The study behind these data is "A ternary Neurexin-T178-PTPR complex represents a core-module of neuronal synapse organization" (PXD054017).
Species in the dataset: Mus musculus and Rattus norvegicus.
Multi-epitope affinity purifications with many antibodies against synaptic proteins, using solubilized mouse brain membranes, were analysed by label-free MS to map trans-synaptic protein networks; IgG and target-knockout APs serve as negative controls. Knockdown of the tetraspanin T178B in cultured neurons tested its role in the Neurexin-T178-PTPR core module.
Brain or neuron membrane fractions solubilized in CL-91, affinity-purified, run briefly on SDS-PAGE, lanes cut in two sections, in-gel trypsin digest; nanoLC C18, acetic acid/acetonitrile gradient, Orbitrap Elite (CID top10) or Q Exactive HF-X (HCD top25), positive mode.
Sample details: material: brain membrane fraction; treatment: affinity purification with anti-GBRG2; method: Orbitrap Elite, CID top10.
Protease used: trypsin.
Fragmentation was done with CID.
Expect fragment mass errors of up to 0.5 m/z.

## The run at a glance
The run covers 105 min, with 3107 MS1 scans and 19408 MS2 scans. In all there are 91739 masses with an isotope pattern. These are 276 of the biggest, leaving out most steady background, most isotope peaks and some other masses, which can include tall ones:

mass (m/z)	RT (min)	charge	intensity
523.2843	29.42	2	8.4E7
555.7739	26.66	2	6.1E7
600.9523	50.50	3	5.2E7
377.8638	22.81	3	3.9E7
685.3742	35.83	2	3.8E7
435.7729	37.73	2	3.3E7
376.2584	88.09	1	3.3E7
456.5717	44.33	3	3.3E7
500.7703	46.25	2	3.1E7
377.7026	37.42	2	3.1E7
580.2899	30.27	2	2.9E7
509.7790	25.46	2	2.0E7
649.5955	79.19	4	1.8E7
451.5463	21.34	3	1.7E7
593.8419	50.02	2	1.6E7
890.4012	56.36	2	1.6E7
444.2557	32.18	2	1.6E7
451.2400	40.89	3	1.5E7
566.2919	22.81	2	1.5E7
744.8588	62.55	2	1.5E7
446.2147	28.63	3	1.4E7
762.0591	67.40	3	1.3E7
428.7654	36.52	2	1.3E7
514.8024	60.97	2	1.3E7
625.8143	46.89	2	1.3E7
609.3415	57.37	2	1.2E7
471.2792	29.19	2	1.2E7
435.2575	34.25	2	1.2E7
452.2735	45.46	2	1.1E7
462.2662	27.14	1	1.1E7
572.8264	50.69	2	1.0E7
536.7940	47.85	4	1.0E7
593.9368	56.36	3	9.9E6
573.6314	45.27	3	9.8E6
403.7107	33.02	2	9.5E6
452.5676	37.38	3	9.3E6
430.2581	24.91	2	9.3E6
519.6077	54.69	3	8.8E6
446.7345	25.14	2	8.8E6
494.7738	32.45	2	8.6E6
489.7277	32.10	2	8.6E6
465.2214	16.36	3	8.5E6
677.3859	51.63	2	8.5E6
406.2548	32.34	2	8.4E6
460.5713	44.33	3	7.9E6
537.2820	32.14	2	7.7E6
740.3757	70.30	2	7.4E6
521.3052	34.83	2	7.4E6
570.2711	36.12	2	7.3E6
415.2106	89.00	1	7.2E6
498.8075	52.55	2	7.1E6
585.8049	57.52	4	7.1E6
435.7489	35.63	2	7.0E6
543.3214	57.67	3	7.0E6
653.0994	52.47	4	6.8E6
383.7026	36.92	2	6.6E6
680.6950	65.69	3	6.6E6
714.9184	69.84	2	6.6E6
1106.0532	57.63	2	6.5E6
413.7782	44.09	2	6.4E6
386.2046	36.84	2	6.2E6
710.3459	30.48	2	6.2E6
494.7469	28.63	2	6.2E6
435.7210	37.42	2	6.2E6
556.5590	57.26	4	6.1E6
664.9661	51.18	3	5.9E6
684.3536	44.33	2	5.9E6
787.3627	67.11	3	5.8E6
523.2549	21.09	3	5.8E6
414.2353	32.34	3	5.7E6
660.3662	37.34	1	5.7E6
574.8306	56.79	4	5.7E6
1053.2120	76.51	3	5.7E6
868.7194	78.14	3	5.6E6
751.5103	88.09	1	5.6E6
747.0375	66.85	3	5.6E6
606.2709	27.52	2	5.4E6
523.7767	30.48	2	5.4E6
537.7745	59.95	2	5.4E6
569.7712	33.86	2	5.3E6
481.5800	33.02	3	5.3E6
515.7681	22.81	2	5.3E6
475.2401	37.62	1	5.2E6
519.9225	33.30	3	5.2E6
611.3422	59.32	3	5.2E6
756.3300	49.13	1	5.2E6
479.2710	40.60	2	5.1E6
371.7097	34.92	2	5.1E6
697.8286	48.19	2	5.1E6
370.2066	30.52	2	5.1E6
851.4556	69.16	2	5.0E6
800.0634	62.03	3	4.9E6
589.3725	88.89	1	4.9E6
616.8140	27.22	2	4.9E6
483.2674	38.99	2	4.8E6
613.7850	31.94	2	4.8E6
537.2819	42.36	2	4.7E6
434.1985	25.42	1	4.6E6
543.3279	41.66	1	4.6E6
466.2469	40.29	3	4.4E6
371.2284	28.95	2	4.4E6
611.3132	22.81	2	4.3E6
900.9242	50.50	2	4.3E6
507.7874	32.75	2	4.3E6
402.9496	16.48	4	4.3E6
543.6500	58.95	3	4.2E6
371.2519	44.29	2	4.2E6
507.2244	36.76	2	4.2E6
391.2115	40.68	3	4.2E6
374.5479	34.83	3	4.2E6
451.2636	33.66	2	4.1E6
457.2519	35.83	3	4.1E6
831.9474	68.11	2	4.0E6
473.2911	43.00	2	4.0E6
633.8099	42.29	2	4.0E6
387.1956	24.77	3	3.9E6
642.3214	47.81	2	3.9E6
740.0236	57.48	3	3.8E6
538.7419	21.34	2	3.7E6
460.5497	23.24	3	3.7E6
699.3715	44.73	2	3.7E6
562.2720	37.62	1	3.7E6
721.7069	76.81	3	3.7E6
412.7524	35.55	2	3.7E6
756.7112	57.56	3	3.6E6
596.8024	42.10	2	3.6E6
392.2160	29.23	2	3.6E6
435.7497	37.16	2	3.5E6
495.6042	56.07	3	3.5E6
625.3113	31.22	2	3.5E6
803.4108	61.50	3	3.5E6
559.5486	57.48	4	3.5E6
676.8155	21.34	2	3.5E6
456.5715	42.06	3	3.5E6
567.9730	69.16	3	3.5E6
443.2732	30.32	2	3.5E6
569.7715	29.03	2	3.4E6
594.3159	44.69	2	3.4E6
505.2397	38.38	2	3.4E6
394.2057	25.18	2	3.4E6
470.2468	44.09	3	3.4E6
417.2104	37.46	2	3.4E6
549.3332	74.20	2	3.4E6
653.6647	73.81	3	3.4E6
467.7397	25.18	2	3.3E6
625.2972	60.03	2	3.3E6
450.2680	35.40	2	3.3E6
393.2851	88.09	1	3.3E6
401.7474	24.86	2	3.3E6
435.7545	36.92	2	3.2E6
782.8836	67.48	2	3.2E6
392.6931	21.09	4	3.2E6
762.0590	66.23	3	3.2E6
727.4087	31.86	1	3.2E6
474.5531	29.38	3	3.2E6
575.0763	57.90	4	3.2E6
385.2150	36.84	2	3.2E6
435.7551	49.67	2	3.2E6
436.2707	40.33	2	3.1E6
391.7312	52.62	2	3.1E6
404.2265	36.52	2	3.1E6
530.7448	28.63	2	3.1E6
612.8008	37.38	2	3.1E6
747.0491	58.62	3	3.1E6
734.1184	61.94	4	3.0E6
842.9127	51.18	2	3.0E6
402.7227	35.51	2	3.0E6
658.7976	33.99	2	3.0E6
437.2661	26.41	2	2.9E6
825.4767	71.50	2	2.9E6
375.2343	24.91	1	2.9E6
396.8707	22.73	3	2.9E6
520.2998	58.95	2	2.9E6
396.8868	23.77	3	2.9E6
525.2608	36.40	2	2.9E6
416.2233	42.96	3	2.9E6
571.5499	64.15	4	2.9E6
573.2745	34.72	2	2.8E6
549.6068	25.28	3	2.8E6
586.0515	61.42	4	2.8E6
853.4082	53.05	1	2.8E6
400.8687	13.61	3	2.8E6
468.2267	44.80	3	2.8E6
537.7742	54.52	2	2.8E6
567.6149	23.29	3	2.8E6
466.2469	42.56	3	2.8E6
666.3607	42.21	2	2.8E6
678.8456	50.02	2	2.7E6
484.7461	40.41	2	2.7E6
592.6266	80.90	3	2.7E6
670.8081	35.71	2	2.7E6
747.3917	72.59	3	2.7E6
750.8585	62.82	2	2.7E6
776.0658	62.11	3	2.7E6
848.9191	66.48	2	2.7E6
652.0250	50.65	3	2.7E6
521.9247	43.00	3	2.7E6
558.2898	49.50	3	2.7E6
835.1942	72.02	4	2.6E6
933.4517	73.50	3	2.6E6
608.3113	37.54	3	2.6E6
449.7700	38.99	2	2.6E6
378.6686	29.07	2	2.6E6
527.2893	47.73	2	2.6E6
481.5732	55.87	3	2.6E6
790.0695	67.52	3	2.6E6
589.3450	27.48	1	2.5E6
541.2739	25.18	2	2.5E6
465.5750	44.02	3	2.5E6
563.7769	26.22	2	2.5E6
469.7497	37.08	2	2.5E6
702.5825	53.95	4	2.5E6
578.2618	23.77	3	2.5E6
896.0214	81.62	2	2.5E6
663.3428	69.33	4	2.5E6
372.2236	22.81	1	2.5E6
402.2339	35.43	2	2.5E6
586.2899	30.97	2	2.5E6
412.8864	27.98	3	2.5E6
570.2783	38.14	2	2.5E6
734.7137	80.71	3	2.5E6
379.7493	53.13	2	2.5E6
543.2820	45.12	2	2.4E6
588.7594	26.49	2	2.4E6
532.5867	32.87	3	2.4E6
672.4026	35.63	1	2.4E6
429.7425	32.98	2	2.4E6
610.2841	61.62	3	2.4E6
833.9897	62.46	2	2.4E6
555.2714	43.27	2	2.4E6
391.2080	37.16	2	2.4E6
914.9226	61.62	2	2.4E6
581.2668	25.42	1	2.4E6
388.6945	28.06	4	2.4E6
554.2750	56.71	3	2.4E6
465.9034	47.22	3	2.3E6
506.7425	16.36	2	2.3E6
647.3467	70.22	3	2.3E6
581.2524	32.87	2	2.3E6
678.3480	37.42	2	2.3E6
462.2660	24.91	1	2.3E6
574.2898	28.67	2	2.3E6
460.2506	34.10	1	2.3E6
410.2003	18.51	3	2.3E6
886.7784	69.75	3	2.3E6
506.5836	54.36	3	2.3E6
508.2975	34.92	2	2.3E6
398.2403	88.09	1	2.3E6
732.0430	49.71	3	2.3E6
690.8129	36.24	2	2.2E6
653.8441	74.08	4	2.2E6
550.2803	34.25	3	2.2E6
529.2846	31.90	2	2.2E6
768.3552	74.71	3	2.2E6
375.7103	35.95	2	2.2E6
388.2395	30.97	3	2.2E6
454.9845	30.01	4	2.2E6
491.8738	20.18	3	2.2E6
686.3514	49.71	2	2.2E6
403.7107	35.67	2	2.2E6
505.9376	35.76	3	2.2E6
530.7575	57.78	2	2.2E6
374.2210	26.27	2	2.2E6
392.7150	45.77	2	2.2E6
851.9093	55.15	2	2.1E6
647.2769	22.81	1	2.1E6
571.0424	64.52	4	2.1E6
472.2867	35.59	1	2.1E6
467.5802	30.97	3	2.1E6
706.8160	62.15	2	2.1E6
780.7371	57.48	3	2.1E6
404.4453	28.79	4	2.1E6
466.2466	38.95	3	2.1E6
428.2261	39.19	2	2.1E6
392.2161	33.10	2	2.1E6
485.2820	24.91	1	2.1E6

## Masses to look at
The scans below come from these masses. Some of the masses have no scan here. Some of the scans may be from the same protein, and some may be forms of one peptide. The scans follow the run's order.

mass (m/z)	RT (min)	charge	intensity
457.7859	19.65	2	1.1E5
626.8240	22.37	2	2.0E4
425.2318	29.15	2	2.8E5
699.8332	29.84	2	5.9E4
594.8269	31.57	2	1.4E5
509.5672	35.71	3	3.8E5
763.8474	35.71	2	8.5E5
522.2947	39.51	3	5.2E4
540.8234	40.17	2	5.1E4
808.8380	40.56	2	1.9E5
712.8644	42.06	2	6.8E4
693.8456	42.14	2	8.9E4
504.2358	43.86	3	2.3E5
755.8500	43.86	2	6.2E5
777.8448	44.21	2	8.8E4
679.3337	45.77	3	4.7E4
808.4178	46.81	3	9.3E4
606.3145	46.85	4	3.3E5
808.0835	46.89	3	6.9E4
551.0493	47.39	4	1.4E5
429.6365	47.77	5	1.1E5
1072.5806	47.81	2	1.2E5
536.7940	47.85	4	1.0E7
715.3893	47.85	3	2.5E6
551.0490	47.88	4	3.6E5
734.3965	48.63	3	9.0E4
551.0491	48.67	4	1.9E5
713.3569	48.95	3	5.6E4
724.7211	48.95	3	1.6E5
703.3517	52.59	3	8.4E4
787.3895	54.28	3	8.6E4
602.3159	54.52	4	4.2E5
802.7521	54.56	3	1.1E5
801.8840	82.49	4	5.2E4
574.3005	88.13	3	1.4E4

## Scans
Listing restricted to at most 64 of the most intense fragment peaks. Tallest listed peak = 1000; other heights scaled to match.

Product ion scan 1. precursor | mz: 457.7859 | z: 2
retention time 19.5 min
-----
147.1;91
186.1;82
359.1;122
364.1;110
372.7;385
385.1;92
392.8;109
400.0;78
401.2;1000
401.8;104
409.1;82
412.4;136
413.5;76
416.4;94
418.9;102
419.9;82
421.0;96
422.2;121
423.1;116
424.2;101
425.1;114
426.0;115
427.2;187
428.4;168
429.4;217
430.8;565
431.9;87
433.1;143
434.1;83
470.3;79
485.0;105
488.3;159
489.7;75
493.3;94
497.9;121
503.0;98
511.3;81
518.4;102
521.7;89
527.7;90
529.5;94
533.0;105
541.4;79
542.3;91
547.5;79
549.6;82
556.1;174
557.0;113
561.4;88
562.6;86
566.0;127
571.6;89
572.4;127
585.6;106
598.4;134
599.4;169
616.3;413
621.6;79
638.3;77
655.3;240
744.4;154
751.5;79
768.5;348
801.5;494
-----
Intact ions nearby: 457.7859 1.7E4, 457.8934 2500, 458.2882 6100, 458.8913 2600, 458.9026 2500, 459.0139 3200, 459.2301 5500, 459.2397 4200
Fragment assignments: y(1) +K (147.1), y(3) +VI (359.1), y(4) +E (488.3), y(5) +Q (616.3), y(6) +K (744.4), y(6)^2 (372.7), y(7) +G (801.5), y(7)^2 (401.2), b(4) (427.2), b(6) +EV (655.3), b(7) +I (768.5), y(4)-H2O (470.3), b(6)-NH3 (638.3), b(7)-NH3 (751.5)
Rank 1: IGKQEVIK (99%)

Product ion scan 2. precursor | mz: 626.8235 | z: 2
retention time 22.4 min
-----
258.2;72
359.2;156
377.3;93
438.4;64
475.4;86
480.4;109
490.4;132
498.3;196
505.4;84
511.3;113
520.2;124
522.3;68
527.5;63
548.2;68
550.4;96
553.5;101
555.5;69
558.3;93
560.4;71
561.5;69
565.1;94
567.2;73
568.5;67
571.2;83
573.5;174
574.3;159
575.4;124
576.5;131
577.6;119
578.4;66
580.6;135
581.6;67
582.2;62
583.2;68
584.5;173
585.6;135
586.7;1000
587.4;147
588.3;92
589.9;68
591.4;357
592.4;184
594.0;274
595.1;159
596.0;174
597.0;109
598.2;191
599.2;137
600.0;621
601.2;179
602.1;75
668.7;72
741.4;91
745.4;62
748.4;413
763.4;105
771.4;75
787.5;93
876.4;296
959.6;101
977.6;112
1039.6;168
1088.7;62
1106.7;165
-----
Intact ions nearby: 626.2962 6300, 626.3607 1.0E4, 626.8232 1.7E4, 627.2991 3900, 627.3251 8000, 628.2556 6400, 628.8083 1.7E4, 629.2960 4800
Fragment assignments: y(4) (490.4), y(6) +EE (748.4), y(7) +K (876.4), y(8) +Y (1039.6), y(9)^2 +K (584.5), b(3) +[Formyl]-GKY (377.3), b(4) +K (505.4), b(6) +EE (763.4), b(8) +TI (977.6), b(9) +E (1106.7), y(2)-H2O (258.2), b(3)-H2O (359.2), b(6)-H2O (745.4), b(8)-H2O (959.6), b(9)-H2O (1088.7)
Rank 1: [Formyl]-GKYKEETIEK (55%); GK[Formyl]YKEETIEK (30%); something unlisted (15%)

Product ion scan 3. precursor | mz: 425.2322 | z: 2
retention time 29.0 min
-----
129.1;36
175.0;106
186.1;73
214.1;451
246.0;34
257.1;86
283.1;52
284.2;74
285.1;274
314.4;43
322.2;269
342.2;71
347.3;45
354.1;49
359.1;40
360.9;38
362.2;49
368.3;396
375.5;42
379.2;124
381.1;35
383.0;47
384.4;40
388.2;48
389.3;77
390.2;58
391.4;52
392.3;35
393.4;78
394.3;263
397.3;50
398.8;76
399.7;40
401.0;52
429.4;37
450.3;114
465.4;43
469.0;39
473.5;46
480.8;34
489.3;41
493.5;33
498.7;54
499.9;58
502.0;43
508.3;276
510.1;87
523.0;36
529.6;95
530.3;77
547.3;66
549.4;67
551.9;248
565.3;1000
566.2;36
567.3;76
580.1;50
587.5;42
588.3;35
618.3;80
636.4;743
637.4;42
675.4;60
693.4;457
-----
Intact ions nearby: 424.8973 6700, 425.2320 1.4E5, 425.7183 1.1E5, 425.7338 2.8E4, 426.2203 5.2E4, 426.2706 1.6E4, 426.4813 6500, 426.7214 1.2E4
Fragment assignments: y(1) +R (175.0), y(2) +F (322.2), y(4) +SV (508.3), y(5) +G (565.3), y(6) +A (636.4), y(7) +G (693.4), b(2) +K[Formyl]G (214.1), b(3) +A (285.1), b(4) +G (342.2), y(5)-H2O (547.3), y(6)-H2O (618.3), a(1) (129.1), a(2) (186.1), a(3) (257.1), y(5) iso1 (566.2), y(6) iso1 (637.4)
Rank 1: K[Formyl]GAGSVFR (80%); [Formyl]-KGAGSVFR (10%)

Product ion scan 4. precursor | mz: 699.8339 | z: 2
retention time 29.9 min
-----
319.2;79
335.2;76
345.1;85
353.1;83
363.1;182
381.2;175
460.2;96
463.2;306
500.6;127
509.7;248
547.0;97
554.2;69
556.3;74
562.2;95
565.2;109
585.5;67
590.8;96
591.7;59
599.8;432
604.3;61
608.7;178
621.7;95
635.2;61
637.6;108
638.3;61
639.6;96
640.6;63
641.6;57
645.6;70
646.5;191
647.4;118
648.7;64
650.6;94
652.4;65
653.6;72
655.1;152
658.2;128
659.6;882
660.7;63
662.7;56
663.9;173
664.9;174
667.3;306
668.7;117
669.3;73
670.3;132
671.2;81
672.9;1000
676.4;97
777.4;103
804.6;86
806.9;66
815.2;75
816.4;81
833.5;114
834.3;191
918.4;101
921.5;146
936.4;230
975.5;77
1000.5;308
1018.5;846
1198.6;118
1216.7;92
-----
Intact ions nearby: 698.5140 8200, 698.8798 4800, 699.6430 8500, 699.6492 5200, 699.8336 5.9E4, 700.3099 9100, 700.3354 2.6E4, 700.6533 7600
Fragment assignments: y(3) +SGR (319.2), y(5) +GS (463.2), y(6) +V (562.2), y(7) +N (676.4), y(8) +T (777.4), y(9) +G (834.3), y(10) +S (921.5), y(11) +P (1018.5), y(11)^2 (509.7), y(13) +PT (1216.7), y(14)^2 +G (637.6), b(4) (381.2), b(6) +PS (565.2), b(10) (936.4), y(9)-H2O (816.4), y(13)-H2O (1198.6), y(13)-H2O^2 (599.8), b(4)-H2O (363.1), b(5)-H2O (460.2), b(7)-H2O (604.3), b(10)-H2O (918.4), b(11)-H2O (975.5), a(4) (353.1)
Rank 1: [Formyl]-PGPTPSGTNVGSSGR (85%); something unlisted (15%)

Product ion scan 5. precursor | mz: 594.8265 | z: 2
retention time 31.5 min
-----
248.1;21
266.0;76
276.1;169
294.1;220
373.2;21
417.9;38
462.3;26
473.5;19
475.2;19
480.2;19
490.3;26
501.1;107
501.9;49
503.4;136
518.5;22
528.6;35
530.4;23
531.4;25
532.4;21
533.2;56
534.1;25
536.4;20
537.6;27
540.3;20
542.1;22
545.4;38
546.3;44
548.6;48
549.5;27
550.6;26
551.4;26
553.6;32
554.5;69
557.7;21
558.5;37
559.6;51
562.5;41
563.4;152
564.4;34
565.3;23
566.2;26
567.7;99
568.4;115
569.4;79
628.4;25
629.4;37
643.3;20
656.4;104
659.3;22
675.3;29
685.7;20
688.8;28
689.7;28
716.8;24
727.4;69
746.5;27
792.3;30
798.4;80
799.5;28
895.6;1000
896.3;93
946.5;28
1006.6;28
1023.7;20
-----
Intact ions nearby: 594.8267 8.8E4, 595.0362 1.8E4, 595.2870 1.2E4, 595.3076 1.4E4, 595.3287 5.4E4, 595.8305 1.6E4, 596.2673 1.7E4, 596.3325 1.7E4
Fragment assignments: y(6) (656.4), y(7) +A (727.4), y(9) +PA (895.6), y(10) +Q (1023.7), b(2) +[Formyl]-HQ (294.1), b(4) +PA (462.3), b(5) +A (533.2), y(10)-NH3 (1006.6), y(10)-H2O^2 (503.4), b(2)-H2O (276.1), a(2) (266.0), b(5) iso1 (534.1)
Rank 1: [Formyl]-HQPAASPVVVR (90%)

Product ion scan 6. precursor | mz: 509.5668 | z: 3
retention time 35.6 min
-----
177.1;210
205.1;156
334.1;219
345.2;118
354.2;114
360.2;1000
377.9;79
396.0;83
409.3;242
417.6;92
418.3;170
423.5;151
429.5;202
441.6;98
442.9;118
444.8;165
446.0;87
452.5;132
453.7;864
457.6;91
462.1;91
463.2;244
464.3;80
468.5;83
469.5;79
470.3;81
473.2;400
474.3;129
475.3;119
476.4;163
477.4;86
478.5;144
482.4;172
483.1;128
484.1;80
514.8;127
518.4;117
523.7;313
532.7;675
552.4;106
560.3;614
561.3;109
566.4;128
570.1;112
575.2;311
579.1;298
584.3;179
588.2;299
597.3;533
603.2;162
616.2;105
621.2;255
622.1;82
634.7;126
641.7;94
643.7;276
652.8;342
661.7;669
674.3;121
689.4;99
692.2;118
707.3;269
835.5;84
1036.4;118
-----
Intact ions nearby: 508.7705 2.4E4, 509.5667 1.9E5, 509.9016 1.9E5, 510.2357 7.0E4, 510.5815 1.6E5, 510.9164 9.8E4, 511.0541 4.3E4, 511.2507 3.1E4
Fragment assignments: y(3) +GQR (360.2), y(4) +L (473.2), y(5) +S (560.3), y(6) +M[Oxidation] (707.3), y(6)^2 (354.2), y(7) +Q (835.5), y(7)^2 (418.3), y(8)^2 +A (453.7), y(10)^2 +GT (532.7), y(11)^2 +E (597.3), y(12)^2 +E (661.7), b(2) +GF (205.1), b(3) +E (334.1), b(4) +E (463.2), b(6) +GT (621.2), b(7) +A (692.2), b(11)^2 (584.3), y(10)-H2O^2 (523.7), y(12)-H2O^2 (652.8), b(6)-H2O (603.2), b(10)-H2O (1036.4), b(11)-H2O^2 (575.2), a(2) (177.1), b(4) iso1 (464.3), y(4) iso1 (474.3), y(5) iso1 (561.3), b(6) iso1 (622.1)
Rank 1: GFEEGTAQM[Oxidation]SLGQR (99%)

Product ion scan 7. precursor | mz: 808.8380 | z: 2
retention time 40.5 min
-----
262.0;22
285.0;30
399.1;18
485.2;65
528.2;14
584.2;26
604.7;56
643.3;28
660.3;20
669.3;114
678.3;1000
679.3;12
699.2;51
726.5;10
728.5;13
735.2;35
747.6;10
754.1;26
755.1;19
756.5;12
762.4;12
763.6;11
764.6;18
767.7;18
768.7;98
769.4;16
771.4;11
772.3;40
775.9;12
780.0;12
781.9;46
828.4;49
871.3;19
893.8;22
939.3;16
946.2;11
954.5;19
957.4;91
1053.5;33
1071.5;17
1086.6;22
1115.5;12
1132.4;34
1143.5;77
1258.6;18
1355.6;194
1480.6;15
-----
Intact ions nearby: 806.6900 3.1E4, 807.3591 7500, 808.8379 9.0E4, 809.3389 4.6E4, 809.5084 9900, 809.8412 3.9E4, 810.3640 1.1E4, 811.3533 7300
Fragment assignments: y(2) +HE (285.0), y(4) +TV (485.2), y(5) +V (584.2), y(6) +D (699.2), y(7) +E (828.4), y(8) +E (957.4), y(9) +E (1086.6), y(10) +G (1143.5), y(12) +PD (1355.6), y(12)^2 (678.3), b(2) +FN (262.0), b(10) (1132.4), y(12)-H2O^2 (669.3), b(6)-NH3 (643.3), b(7)-NH3 (772.3)
Rank 1: FNPDGEEEDVTVHE (99%)

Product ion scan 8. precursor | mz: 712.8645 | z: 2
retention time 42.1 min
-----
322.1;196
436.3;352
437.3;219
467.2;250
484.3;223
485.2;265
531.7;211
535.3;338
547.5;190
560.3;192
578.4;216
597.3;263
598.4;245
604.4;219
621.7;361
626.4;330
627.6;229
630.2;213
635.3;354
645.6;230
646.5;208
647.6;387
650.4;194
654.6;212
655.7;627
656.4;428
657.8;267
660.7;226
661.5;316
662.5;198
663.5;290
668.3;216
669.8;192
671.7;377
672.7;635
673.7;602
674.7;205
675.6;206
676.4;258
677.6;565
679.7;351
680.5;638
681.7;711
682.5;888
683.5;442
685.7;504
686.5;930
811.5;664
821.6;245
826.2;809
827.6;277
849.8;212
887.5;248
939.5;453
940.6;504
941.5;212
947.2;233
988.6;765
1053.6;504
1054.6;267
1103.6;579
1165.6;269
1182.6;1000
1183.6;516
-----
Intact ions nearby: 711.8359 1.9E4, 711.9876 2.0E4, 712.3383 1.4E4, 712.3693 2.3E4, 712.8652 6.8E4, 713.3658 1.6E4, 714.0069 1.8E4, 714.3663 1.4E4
Fragment assignments: y(2) +FR (322.1), y(3) +N (436.3), y(4) +V (535.3), y(5) +F (682.5), y(6) +E (811.5), y(7) +Q (939.5), y(8) +N (1053.6), y(9) +E (1182.6), b(4) (485.2), b(8) (988.6), y(9)-NH3 (1165.6), y(5) iso1 (683.5), y(8) iso1 (1054.6), y(9) iso1 (1183.6)
Rank 1: LKENQEFVNFR as its M+1 isotope (50%); LKENQ[Deamidated]EFVNFR (20%); LKEN[Deamidated]QEFVNFR (15%); something unlisted (15%)

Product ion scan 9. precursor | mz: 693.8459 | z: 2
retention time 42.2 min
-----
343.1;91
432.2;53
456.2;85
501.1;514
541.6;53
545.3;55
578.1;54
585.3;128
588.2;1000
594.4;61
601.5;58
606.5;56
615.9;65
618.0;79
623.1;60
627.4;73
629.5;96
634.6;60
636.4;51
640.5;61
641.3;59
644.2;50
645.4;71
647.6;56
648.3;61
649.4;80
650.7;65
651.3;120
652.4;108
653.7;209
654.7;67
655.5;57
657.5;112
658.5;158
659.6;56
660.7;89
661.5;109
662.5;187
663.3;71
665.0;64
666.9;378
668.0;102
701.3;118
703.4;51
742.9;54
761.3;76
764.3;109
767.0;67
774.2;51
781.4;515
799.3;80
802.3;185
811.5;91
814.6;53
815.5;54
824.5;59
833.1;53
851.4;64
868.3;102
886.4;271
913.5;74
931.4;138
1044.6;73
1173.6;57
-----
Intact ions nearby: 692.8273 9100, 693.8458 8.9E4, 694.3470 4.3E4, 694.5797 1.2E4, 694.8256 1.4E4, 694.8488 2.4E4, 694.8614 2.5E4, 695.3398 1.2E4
Fragment assignments: y(5) (501.1), y(6) +S (588.2), y(7) +I (701.3), y(8) +T (802.3), y(9) +E (931.4), y(10) +I (1044.6), y(11) +E (1173.6), b(3) +[Carbamidomethyl]-GVE (343.1), b(4) +I (456.2), b(5) +E (585.3), b(7) +TI (799.3), b(8) +S (886.4), b(7)-H2O (781.4)
Rank 1: [Carbamidomethyl]-GVEIETISPGDGR (55%); GVE[Carbamidomethyl]IETISPGDGR (15%); something unlisted (30%)

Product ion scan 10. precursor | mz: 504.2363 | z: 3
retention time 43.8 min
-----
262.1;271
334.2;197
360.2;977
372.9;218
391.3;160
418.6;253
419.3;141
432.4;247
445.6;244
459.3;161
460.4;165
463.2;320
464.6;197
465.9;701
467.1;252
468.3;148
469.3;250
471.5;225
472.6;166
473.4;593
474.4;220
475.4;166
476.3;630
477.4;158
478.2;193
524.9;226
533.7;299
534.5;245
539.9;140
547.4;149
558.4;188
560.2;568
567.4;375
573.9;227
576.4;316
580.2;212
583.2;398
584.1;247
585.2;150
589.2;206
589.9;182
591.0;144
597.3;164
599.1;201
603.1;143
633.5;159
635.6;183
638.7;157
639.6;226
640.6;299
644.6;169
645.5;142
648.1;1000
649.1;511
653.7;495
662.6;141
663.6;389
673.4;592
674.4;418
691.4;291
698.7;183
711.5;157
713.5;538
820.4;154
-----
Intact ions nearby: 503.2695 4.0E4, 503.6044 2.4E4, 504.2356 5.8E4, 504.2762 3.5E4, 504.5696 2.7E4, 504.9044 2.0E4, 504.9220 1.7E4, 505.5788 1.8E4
Compared with scan 6, this peptide measures about 15.99 Da lighter. Shared peaks include scan 6's b(3), b(4), y(3), y(4) and y(5). Shifted by that mass, divided by the ion's charge: that scan's b(11)^2 to 576.4, y(6) to 691.4, y(10)^2 to 524.9, y(12)^2 to 653.7.
Fragment assignments: y(3) +GQR (360.2), y(4) +L (473.4), y(5) +S (560.2), y(6) +M (691.4), y(10)^2 (524.9), y(12)^2 +EE (653.7), b(3) +GFE (334.2), b(4) +E (463.2), b(8) (820.4), b(9)^2 +M (476.3), b(11)^2 +SL (576.4), b(11)-H2O^2 (567.4), y(4) iso1 (474.4)
Rank 1: GFEEGTAQMSLGQR (99%)

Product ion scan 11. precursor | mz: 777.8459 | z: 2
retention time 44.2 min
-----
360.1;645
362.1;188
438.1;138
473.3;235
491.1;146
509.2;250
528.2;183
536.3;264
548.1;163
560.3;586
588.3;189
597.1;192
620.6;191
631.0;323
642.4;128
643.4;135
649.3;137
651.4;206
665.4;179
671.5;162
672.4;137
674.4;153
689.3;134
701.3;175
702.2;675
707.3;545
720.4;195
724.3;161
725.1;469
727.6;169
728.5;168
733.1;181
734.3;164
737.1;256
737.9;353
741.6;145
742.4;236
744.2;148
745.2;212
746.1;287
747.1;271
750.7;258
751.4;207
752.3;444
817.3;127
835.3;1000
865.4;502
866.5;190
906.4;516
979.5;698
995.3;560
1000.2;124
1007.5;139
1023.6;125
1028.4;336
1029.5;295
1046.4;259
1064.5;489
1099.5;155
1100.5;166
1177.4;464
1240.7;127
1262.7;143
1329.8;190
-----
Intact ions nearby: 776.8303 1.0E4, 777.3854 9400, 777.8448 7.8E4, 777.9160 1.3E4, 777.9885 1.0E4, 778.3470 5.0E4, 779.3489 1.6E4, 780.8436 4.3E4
Compared with scan 6, this peptide measures about 28.00 Da heavier. Recurring here: scan 6's y(3), y(4), y(5), y(6) and y(7). Shifted by that mass: that scan's b(3) to 362.1, b(4) to 491.1, b(6) to 649.3.
Fragment assignments: y(3) +GQR (360.1), y(4) +L (473.3), y(5) +S (560.3), y(6) +M[Oxidation] (707.3), y(7) +Q (835.3), y(8) +A (906.4), y(9) +T (1007.5), y(10) +G (1064.5), b(3) +[Formyl]-GFE (362.1), b(4) +E (491.1), b(5) +G (548.1), b(6) +T (649.3), b(9) +AQM[Oxidation] (995.3), y(6)-H2O (689.3), y(7)-H2O (817.3), y(10)-H2O (1046.4), b(7)-H2O (702.2), b(11)-H2O (1177.4)
Rank 1: [Formyl]-GFEEGTAQM[Oxidation]SLGQR (85%); something unlisted (15%)

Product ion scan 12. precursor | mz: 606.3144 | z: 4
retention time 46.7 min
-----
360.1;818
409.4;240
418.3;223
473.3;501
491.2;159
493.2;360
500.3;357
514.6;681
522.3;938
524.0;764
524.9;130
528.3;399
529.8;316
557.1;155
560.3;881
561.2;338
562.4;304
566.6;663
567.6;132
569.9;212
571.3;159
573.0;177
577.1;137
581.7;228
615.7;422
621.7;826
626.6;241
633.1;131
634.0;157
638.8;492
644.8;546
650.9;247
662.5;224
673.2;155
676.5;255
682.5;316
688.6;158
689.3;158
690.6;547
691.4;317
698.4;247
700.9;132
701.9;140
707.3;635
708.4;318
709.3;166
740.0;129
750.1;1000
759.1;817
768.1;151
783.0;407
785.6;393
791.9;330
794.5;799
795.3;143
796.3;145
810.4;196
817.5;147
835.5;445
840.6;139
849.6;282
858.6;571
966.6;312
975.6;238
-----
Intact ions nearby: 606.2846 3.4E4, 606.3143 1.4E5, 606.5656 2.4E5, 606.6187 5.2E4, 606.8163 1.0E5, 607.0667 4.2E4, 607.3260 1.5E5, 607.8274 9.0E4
Relative to scan 6, this peptide measures about 895.55 Da heavier. The peaks in common include that scan's y(3), y(4), y(5), y(6), y(7) and y(7)^2.
Fragment assignments: y(3) +GQR (360.1), y(4) +L (473.3), y(5) +S (560.3), y(6) +M[Oxidation] (707.3), y(7) +Q (835.5), y(7)^2 (418.3), b(14)^2 (759.1), b(15)^2 +A (794.5), b(16)^2 +Q (858.6), b(18)^2 +M[Oxidation]S (975.6), b(16)-H2O^2 (849.6), y(5) iso1 (561.2)
Rank 1: IGKQEVIKGFEEGTAQM[Oxidation]SLGQR (90%)

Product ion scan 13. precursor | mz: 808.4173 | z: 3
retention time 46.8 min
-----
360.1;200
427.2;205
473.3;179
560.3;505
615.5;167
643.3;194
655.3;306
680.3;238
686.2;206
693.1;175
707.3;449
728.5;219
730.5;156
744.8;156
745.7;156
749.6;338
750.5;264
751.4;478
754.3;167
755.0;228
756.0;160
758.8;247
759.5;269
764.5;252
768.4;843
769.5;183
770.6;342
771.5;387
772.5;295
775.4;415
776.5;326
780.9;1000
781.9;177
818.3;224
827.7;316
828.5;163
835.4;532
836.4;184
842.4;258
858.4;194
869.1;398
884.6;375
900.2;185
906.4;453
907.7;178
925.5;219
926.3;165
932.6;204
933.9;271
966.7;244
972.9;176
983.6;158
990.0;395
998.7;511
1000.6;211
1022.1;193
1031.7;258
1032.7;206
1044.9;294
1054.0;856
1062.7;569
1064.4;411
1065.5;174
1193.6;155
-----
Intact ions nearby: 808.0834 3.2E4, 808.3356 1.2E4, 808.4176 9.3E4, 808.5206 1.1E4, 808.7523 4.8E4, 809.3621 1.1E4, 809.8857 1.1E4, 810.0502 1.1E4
Fragment assignments: y(3) +GQR (360.1), y(4) +L (473.3), y(5) +S (560.3), y(6) +M[Oxidation] (707.3), y(7) +Q (835.4), y(8) +A (906.4), y(10) +GT (1064.4), y(11) +E (1193.6), y(15)^2 (827.7), y(16)^2 +I (884.6), y(17)^2 +V (933.9), y(18)^2 +E (998.7), y(19)^2 +Q (1062.7), y(21)^3 +GK (770.6), b(4) (427.2), b(6) +EV (655.3), b(7) +I (768.4), b(11)^2 (615.5), b(12)^2 +E (680.3), b(14)^2 +GT (758.8), b(16)^2 +AQ (858.4), b(18)-H2O^2 (966.7), y(20)^3 or b(7)-NH3 (751.4), b(7) iso1 (769.5), y(7) iso1 (836.4), y(10) iso1 (1065.5)
Rank 1: IGKQEVIKGFEEGTAQM[Oxidation]SLGQR as its M+1 isotope (99%)

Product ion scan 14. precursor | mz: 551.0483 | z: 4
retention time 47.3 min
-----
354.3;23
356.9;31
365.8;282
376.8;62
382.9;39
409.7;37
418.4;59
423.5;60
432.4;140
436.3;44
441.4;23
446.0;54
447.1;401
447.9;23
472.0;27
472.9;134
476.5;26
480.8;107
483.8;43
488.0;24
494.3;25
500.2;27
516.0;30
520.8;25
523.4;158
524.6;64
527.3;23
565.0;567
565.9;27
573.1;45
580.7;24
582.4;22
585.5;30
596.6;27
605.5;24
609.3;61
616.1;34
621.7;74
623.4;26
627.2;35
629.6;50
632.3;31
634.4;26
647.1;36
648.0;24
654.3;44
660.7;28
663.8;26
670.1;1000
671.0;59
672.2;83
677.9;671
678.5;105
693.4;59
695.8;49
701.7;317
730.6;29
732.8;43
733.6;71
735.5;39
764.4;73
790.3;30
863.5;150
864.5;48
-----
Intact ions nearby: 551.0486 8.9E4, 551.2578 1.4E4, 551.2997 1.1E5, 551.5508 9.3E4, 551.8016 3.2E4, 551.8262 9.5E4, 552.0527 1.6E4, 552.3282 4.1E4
Fragment assignments: y(6)^2 (365.8), y(8)^2 +VD (472.9), y(10)^2 +AI (565.0), y(12)^2 +PL (670.1), y(12)^3 (447.1), b(7) (735.5), b(8) +Q (863.5), b(8)^2 (432.4), b(9)^2 +P (480.8), b(8) iso1 (864.5)
Rank 1: [Carbamidomethyl]-VAAGHELQPLAIVDQRPSSR (30%); VAAGH[Carbamidomethyl]ELQPLAIVDQRPSSR (20%); VAAGHE[Carbamidomethyl]LQPLAIVDQRPSSR (20%); something unlisted (30%)

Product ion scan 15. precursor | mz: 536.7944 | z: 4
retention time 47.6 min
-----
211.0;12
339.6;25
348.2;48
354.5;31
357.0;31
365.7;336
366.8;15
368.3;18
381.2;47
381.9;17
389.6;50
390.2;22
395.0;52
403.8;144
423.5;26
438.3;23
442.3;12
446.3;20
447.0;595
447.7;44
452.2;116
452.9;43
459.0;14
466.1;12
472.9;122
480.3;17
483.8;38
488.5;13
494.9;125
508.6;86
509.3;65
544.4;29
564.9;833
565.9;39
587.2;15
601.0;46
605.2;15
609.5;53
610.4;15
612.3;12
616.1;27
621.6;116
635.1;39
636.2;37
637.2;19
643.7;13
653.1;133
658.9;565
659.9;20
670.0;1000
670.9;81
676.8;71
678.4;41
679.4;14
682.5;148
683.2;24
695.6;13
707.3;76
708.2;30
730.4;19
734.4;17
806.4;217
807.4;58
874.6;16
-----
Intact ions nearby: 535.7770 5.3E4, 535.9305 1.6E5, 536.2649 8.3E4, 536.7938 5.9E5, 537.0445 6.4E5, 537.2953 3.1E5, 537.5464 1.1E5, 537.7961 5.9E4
Fragment assignments: y(6)^2 (365.7), y(8)^2 +VD (472.9), y(10)^2 +AI (564.9), y(11)^2 +L (621.6), y(12)^2 +P (670.0), y(12)^3 (447.0), y(18)^3 (658.9), y(19)^3 +A (682.5), b(7) (678.4), b(8) +Q (806.4), b(8)^2 (403.8), b(9)^2 +P (452.2), b(10)^2 +L (508.6), b(11)^2 +A (544.4), b(12)^2 +I (601.0), b(7) iso1 (679.4), b(8) iso1 (807.4)
Rank 1: VAAGHELQPLAIVDQRPSSR (99%)

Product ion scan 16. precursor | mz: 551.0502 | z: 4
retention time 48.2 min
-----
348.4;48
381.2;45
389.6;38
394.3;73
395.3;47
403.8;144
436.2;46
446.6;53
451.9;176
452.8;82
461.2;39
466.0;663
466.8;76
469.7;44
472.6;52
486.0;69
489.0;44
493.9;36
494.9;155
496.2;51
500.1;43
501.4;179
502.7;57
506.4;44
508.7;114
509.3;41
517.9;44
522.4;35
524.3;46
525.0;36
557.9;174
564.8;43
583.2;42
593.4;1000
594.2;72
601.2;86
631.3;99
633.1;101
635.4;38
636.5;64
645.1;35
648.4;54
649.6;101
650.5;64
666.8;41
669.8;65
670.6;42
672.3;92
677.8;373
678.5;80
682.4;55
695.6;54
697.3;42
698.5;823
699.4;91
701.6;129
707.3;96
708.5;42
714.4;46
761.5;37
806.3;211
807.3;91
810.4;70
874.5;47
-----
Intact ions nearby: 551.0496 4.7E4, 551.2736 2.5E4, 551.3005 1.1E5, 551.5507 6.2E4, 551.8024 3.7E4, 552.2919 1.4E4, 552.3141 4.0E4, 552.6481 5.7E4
Compared with scan 15, the neutral mass is about 57.02 Da heavier. Recurring here: scan 15's b(7), b(8), b(8)^2 and b(12)^2. Moved by the same mass, divided by the ion's charge: scan 15's y(8)^2 to 501.4, y(10)^2 to 593.4, y(12)^2 to 698.5, y(12)^3 to 466.0, y(18)^3 to 677.8.
Fragment assignments: y(7)^2 (451.9), y(8)^2 +V (501.4), y(9)^2 +I (557.9), y(10)^2 +A (593.4), y(12)^2 +PL (698.5), y(12)^3 (466.0), y(18)^3 (677.8), y(19)^3 +A (701.6), b(5) (436.2), b(7) +EL (678.5), b(8) +Q (806.3), b(8)^2 (403.8), b(12)^2 (601.2), b(10)^2 or y(13)^3 (508.7), b(8) iso1 (807.3)
Rank 1: VAAGHELQPLAIVD[Carbamidomethyl]QRPSSR (55%); something unlisted (45%)

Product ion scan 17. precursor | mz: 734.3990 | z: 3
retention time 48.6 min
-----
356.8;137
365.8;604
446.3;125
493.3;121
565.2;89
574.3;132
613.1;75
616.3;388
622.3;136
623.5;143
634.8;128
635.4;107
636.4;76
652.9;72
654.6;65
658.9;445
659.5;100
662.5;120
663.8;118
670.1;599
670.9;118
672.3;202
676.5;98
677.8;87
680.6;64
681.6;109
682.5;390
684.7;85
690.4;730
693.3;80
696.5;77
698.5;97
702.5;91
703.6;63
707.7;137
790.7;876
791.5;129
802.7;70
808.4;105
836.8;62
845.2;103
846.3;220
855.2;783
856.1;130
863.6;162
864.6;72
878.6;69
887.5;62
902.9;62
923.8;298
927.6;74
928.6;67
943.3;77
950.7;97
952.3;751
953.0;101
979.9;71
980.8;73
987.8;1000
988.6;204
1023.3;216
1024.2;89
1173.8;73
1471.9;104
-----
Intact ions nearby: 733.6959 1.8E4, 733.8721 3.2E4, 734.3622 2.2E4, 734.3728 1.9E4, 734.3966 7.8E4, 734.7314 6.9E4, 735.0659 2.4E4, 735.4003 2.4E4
Against scan 15, the neutral mass is about 57.03 Da heavier. The peaks in common include scan 15's y(6)^2, y(10)^2, y(12)^2, y(18)^3 and y(19)^3. Moved by the same mass: that scan's b(8) to 863.6.
Fragment assignments: y(4) (446.3), y(6)^2 +QR (365.8), y(10)^2 (565.2), y(12)^2 +PL (670.1), y(14)^2 +LQ (790.7), y(15)^2 +E (855.2), y(16)^2 +H (923.8), y(16)^3 (616.3), y(17)^2 +G (952.3), y(18)^2 +A (987.8), y(18)^3 (658.9), y(19)^2 +A (1023.3), y(19)^3 (682.5), b(5) (493.3), b(6) +E (622.3), b(8) +LQ (863.6), b(14) (1471.9), b(16)^2 +QR (878.6), b(19)^3 or y(19)-H2O^3 (676.5), b(8) iso1 (864.6)
Rank 1: [Carbamidomethyl]-VAAGHELQPLAIVDQRPSSR (85%); something unlisted (15%)

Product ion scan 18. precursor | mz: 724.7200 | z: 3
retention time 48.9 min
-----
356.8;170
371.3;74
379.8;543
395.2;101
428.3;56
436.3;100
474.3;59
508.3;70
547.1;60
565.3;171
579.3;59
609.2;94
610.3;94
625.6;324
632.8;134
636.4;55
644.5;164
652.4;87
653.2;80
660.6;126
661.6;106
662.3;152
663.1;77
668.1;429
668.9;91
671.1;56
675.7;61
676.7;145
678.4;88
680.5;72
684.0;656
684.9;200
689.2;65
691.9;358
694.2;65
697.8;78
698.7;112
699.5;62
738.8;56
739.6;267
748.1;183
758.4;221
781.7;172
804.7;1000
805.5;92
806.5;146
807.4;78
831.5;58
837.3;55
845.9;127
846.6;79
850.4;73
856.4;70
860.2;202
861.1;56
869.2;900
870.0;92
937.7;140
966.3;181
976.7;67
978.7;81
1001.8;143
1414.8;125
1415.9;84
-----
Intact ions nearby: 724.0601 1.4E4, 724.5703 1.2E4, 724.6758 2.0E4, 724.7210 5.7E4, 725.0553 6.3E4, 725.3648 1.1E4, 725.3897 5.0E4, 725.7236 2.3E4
Fragment assignments: y(4) (474.3), y(6) +QR (758.4), y(6)^2 (379.8), y(12)^2 (684.0), y(13)^2 +Q (748.1), y(14)^2 +L (804.7), y(15)^2 +E (869.2), y(16)^2 +H (937.7), y(16)^3 (625.6), y(17)^2 +G (966.3), y(17)^3 (644.5), y(18)^2 +A (1001.8), y(18)^3 (668.1), y(19)^3 +A (691.9), b(5) (436.3), b(6) +E (565.3), b(7) +L (678.4), b(8) +Q (806.5), b(14) (1414.8), y(7)-NH3 (856.4), y(15)-H2O^2 (860.2), b(8) iso1 (807.4), b(14) iso1 (1415.9)
Rank 1: VAAGHELQPLAIVDQRPS[Formyl]SR (45%); VAAGHELQPLAIVDQRPSS[Formyl]R (45%); something unlisted (10%)

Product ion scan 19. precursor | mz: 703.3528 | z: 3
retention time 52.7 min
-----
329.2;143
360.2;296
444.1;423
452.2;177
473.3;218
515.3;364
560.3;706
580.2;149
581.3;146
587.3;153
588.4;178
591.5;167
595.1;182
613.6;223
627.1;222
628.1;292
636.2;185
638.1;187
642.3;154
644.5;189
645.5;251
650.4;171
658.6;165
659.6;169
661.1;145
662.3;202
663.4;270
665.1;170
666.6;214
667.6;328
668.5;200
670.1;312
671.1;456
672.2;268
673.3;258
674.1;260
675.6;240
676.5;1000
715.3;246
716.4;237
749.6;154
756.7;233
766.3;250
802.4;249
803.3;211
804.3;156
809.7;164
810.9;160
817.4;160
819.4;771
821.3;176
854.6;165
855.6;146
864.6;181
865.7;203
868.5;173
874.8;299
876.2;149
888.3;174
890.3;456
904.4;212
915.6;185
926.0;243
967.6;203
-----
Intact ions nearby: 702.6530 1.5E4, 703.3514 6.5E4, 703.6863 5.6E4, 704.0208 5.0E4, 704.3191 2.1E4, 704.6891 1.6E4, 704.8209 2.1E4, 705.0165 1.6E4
Relative to scan 10, the neutral mass is about 597.35 Da heavier. The peaks in common include scan 10's y(3), y(4) and y(5).
Fragment assignments: y(3) +GQR (360.2), y(4) +L (473.3), y(5) +S (560.3), y(7) +QM (819.4), y(8) +A (890.3), y(17)^2 (926.0), b(7) (802.4), b(18)^2 (967.6), b(4)-H2O (452.2)
Rank 1: QEVIKGFEEGTAQMSLGQR (90%)

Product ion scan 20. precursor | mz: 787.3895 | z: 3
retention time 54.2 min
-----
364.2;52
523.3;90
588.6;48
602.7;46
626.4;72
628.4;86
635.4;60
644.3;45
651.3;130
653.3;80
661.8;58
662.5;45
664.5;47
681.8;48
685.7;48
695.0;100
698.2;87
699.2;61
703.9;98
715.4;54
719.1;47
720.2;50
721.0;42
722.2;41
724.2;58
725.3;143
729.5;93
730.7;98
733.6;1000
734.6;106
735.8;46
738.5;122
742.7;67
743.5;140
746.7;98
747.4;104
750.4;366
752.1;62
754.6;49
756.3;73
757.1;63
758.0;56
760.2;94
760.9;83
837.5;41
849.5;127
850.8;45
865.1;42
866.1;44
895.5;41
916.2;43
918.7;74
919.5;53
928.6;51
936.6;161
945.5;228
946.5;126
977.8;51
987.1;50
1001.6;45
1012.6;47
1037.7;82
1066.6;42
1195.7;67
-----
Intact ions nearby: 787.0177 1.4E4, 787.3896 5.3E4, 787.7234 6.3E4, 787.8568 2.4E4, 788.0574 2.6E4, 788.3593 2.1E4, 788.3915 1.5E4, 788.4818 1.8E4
Fragment assignments: none
Rank 1: no peptide assigned

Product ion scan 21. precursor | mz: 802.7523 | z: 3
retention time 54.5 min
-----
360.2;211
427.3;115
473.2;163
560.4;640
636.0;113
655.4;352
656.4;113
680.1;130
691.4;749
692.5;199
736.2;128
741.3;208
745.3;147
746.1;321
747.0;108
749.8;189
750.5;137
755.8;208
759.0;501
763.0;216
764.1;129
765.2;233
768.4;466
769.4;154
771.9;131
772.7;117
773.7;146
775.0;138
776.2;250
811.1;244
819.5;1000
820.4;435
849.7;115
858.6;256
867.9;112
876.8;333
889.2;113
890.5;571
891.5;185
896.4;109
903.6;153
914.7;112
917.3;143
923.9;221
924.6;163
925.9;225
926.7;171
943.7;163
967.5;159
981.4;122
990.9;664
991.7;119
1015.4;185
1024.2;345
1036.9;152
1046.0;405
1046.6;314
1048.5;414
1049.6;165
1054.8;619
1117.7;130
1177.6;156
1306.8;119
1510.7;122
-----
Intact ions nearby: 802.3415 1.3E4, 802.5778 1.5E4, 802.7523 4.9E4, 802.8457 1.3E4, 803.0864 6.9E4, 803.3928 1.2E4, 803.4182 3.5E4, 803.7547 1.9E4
Compared with scan 12, this peptide measures about 15.99 Da lighter. Recurring here: that scan's b(14)^2, b(16)^2, y(3), y(4) and y(5). Moved by the same mass, divided by the ion's charge: that scan's b(18)^2 to 967.5, y(6) to 691.4, y(7) to 819.5.
Fragment assignments: y(3) +GQR (360.2), y(4) +L (473.2), y(5) +S (560.4), y(6) +M (691.4), y(7) +Q (819.5), y(8) +A (890.5), y(10) +GT (1048.5), y(11) +E (1177.6), y(14) +GFE (1510.7), y(14)^2 (755.8), y(16)^2 +IK (876.8), y(17)^2 +V (925.9), y(18)^2 +E (990.9), y(19)^2 +Q (1054.8), y(20)^3 +K (746.1), y(21)^3 +G (765.2), b(4) (427.3), b(6) +EV (655.4), b(7) +I (768.4), b(8) +K (896.4), b(12)^2 (680.1), b(14)^2 +GT (759.0), b(16)^2 +AQ (858.6), b(17)^2 +M (923.9), b(18)^2 +S (967.5), b(19)^2 +L (1024.2), b(16)-H2O^2 (849.7), b(6) iso1 (656.4), y(6) iso1 (692.5), b(7) iso1 (769.4), y(7) iso1 (820.4), y(8) iso1 (891.5), y(10) iso1 (1049.6)
Rank 1: IGKQEVIKGFEEGTAQMSLGQR (99%)

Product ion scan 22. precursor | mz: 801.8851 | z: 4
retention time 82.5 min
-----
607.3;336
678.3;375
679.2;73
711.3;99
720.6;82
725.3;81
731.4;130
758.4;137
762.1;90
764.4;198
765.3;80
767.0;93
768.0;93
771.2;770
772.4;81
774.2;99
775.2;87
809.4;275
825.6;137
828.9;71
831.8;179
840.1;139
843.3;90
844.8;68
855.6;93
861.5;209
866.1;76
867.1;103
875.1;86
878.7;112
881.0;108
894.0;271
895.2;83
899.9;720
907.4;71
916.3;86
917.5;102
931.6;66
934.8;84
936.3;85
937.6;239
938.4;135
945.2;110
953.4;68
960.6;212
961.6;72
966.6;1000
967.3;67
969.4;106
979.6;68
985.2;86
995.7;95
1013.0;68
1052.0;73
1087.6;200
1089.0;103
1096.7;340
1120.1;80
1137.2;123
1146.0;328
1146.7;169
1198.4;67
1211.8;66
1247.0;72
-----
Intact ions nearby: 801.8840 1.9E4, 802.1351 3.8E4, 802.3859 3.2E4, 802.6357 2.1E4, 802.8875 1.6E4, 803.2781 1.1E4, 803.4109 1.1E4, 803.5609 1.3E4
Fragment assignments: y(5) (607.3), y(6) +A (678.3), y(7) +M (809.4), y(9) +AV (979.6), y(15)^2 (840.1), y(6) iso1 (679.2)
Rank 1: [Carbamidomethyl]-SDSLDTDSSMDTTLILKDTEAVMAFLEAK (10%); SDSLD[Carbamidomethyl]TDSSMDTTLILKDTEAVMAFLEAK (5%); SDSLDTD[Carbamidomethyl]SSMDTTLILKDTEAVMAFLEAK (5%); SD[Carbamidomethyl]SLDTDSSMDTTLILKDTEAVMAFLEAK (5%); something unlisted (75%)

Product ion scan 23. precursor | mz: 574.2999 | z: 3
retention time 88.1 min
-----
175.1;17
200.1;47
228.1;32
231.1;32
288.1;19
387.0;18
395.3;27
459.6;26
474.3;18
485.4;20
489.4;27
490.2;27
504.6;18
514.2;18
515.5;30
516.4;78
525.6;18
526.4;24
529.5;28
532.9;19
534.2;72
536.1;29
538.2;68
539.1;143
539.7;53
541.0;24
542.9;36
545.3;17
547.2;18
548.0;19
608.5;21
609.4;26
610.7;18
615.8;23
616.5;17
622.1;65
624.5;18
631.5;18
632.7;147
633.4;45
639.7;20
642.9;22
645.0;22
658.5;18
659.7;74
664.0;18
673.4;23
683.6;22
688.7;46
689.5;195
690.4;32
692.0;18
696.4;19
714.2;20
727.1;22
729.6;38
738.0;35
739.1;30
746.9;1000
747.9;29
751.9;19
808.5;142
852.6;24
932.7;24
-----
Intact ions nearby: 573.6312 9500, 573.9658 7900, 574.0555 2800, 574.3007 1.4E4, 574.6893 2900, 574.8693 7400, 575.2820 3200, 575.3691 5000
Fragment assignments: none
Rank 1: no reliable match

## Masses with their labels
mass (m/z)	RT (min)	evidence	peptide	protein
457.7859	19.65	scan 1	IGKQEVIK	Fkbp1b
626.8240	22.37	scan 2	[Formyl]-GKYKEETIEK (site uncertain)	Rpl26
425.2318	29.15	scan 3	K[Formyl]GAGSVFR (site uncertain)	Rpl8
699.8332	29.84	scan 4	[Formyl]-PGPTPSGTNVGSSGR	Sec61b
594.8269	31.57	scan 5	[Formyl]-HQPAASPVVVR	Mobp
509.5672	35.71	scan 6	GFEEGTAQM[Oxidation]SLGQR	Fkbp1b
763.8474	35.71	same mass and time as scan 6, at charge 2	GFEEGTAQM[Oxidation]SLGQR	Fkbp1b
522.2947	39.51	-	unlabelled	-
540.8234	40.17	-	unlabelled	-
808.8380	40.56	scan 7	FNPDGEEEDVTVHE	Cep170
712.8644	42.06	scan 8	LKENQEFVNFR as its M+1 isotope (modification uncertain)	Nipsnap2
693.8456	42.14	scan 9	[Carbamidomethyl]-GVEIETISPGDGR (uncertain)	Fkbp1b, if the peptide is right
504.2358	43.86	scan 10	GFEEGTAQMSLGQR	Fkbp1b
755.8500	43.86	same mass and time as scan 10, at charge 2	GFEEGTAQMSLGQR	Fkbp1b
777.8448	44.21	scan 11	[Formyl]-GFEEGTAQM[Oxidation]SLGQR	Fkbp1b
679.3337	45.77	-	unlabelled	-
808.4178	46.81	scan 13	IGKQEVIKGFEEGTAQM[Oxidation]SLGQR as its M+1 isotope	Fkbp1b
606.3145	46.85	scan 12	IGKQEVIKGFEEGTAQM[Oxidation]SLGQR	Fkbp1b
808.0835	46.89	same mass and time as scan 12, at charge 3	IGKQEVIKGFEEGTAQM[Oxidation]SLGQR	Fkbp1b
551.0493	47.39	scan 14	[Carbamidomethyl]-VAAGHELQPLAIVDQRPSSR (only a guess)	Gja1, if the peptide is right
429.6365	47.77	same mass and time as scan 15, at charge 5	VAAGHELQPLAIVDQRPSSR	Gja1
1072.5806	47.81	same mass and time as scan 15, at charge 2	VAAGHELQPLAIVDQRPSSR	Gja1
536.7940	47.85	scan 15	VAAGHELQPLAIVDQRPSSR	Gja1
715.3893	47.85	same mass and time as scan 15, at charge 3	VAAGHELQPLAIVDQRPSSR	Gja1
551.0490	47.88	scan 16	VAAGHELQPLAIVD[Carbamidomethyl]QRPSSR (uncertain)	Gja1, if the peptide is right
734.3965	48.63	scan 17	[Carbamidomethyl]-VAAGHELQPLAIVDQRPSSR	Gja1
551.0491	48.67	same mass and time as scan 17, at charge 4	[Carbamidomethyl]-VAAGHELQPLAIVDQRPSSR	Gja1
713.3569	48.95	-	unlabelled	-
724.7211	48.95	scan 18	VAAGHELQPLAIVDQRPS[Formyl]SR (site uncertain)	Gja1
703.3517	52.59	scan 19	QEVIKGFEEGTAQMSLGQR	Fkbp1b
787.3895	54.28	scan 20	unlabelled	-
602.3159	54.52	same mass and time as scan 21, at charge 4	IGKQEVIKGFEEGTAQMSLGQR	Fkbp1b
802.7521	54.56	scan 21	IGKQEVIKGFEEGTAQMSLGQR	Fkbp1b
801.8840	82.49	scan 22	[Carbamidomethyl]-SDSLDTDSSMDTTLILKDTEAVMAFLEAK (only a guess)	Cep170, if the peptide is right
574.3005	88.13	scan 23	unlabelled	-

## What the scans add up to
- Scans 1, 6, 10, 11, 12, 13, 19 and 21: 4 peptides of Peptidyl-prolyl cis-trans isomerase FKBP1B (Fkbp1b, Q9Z2I2). These scans cover residues 51-72 of its 108 residues. Scan 9 may belong here too.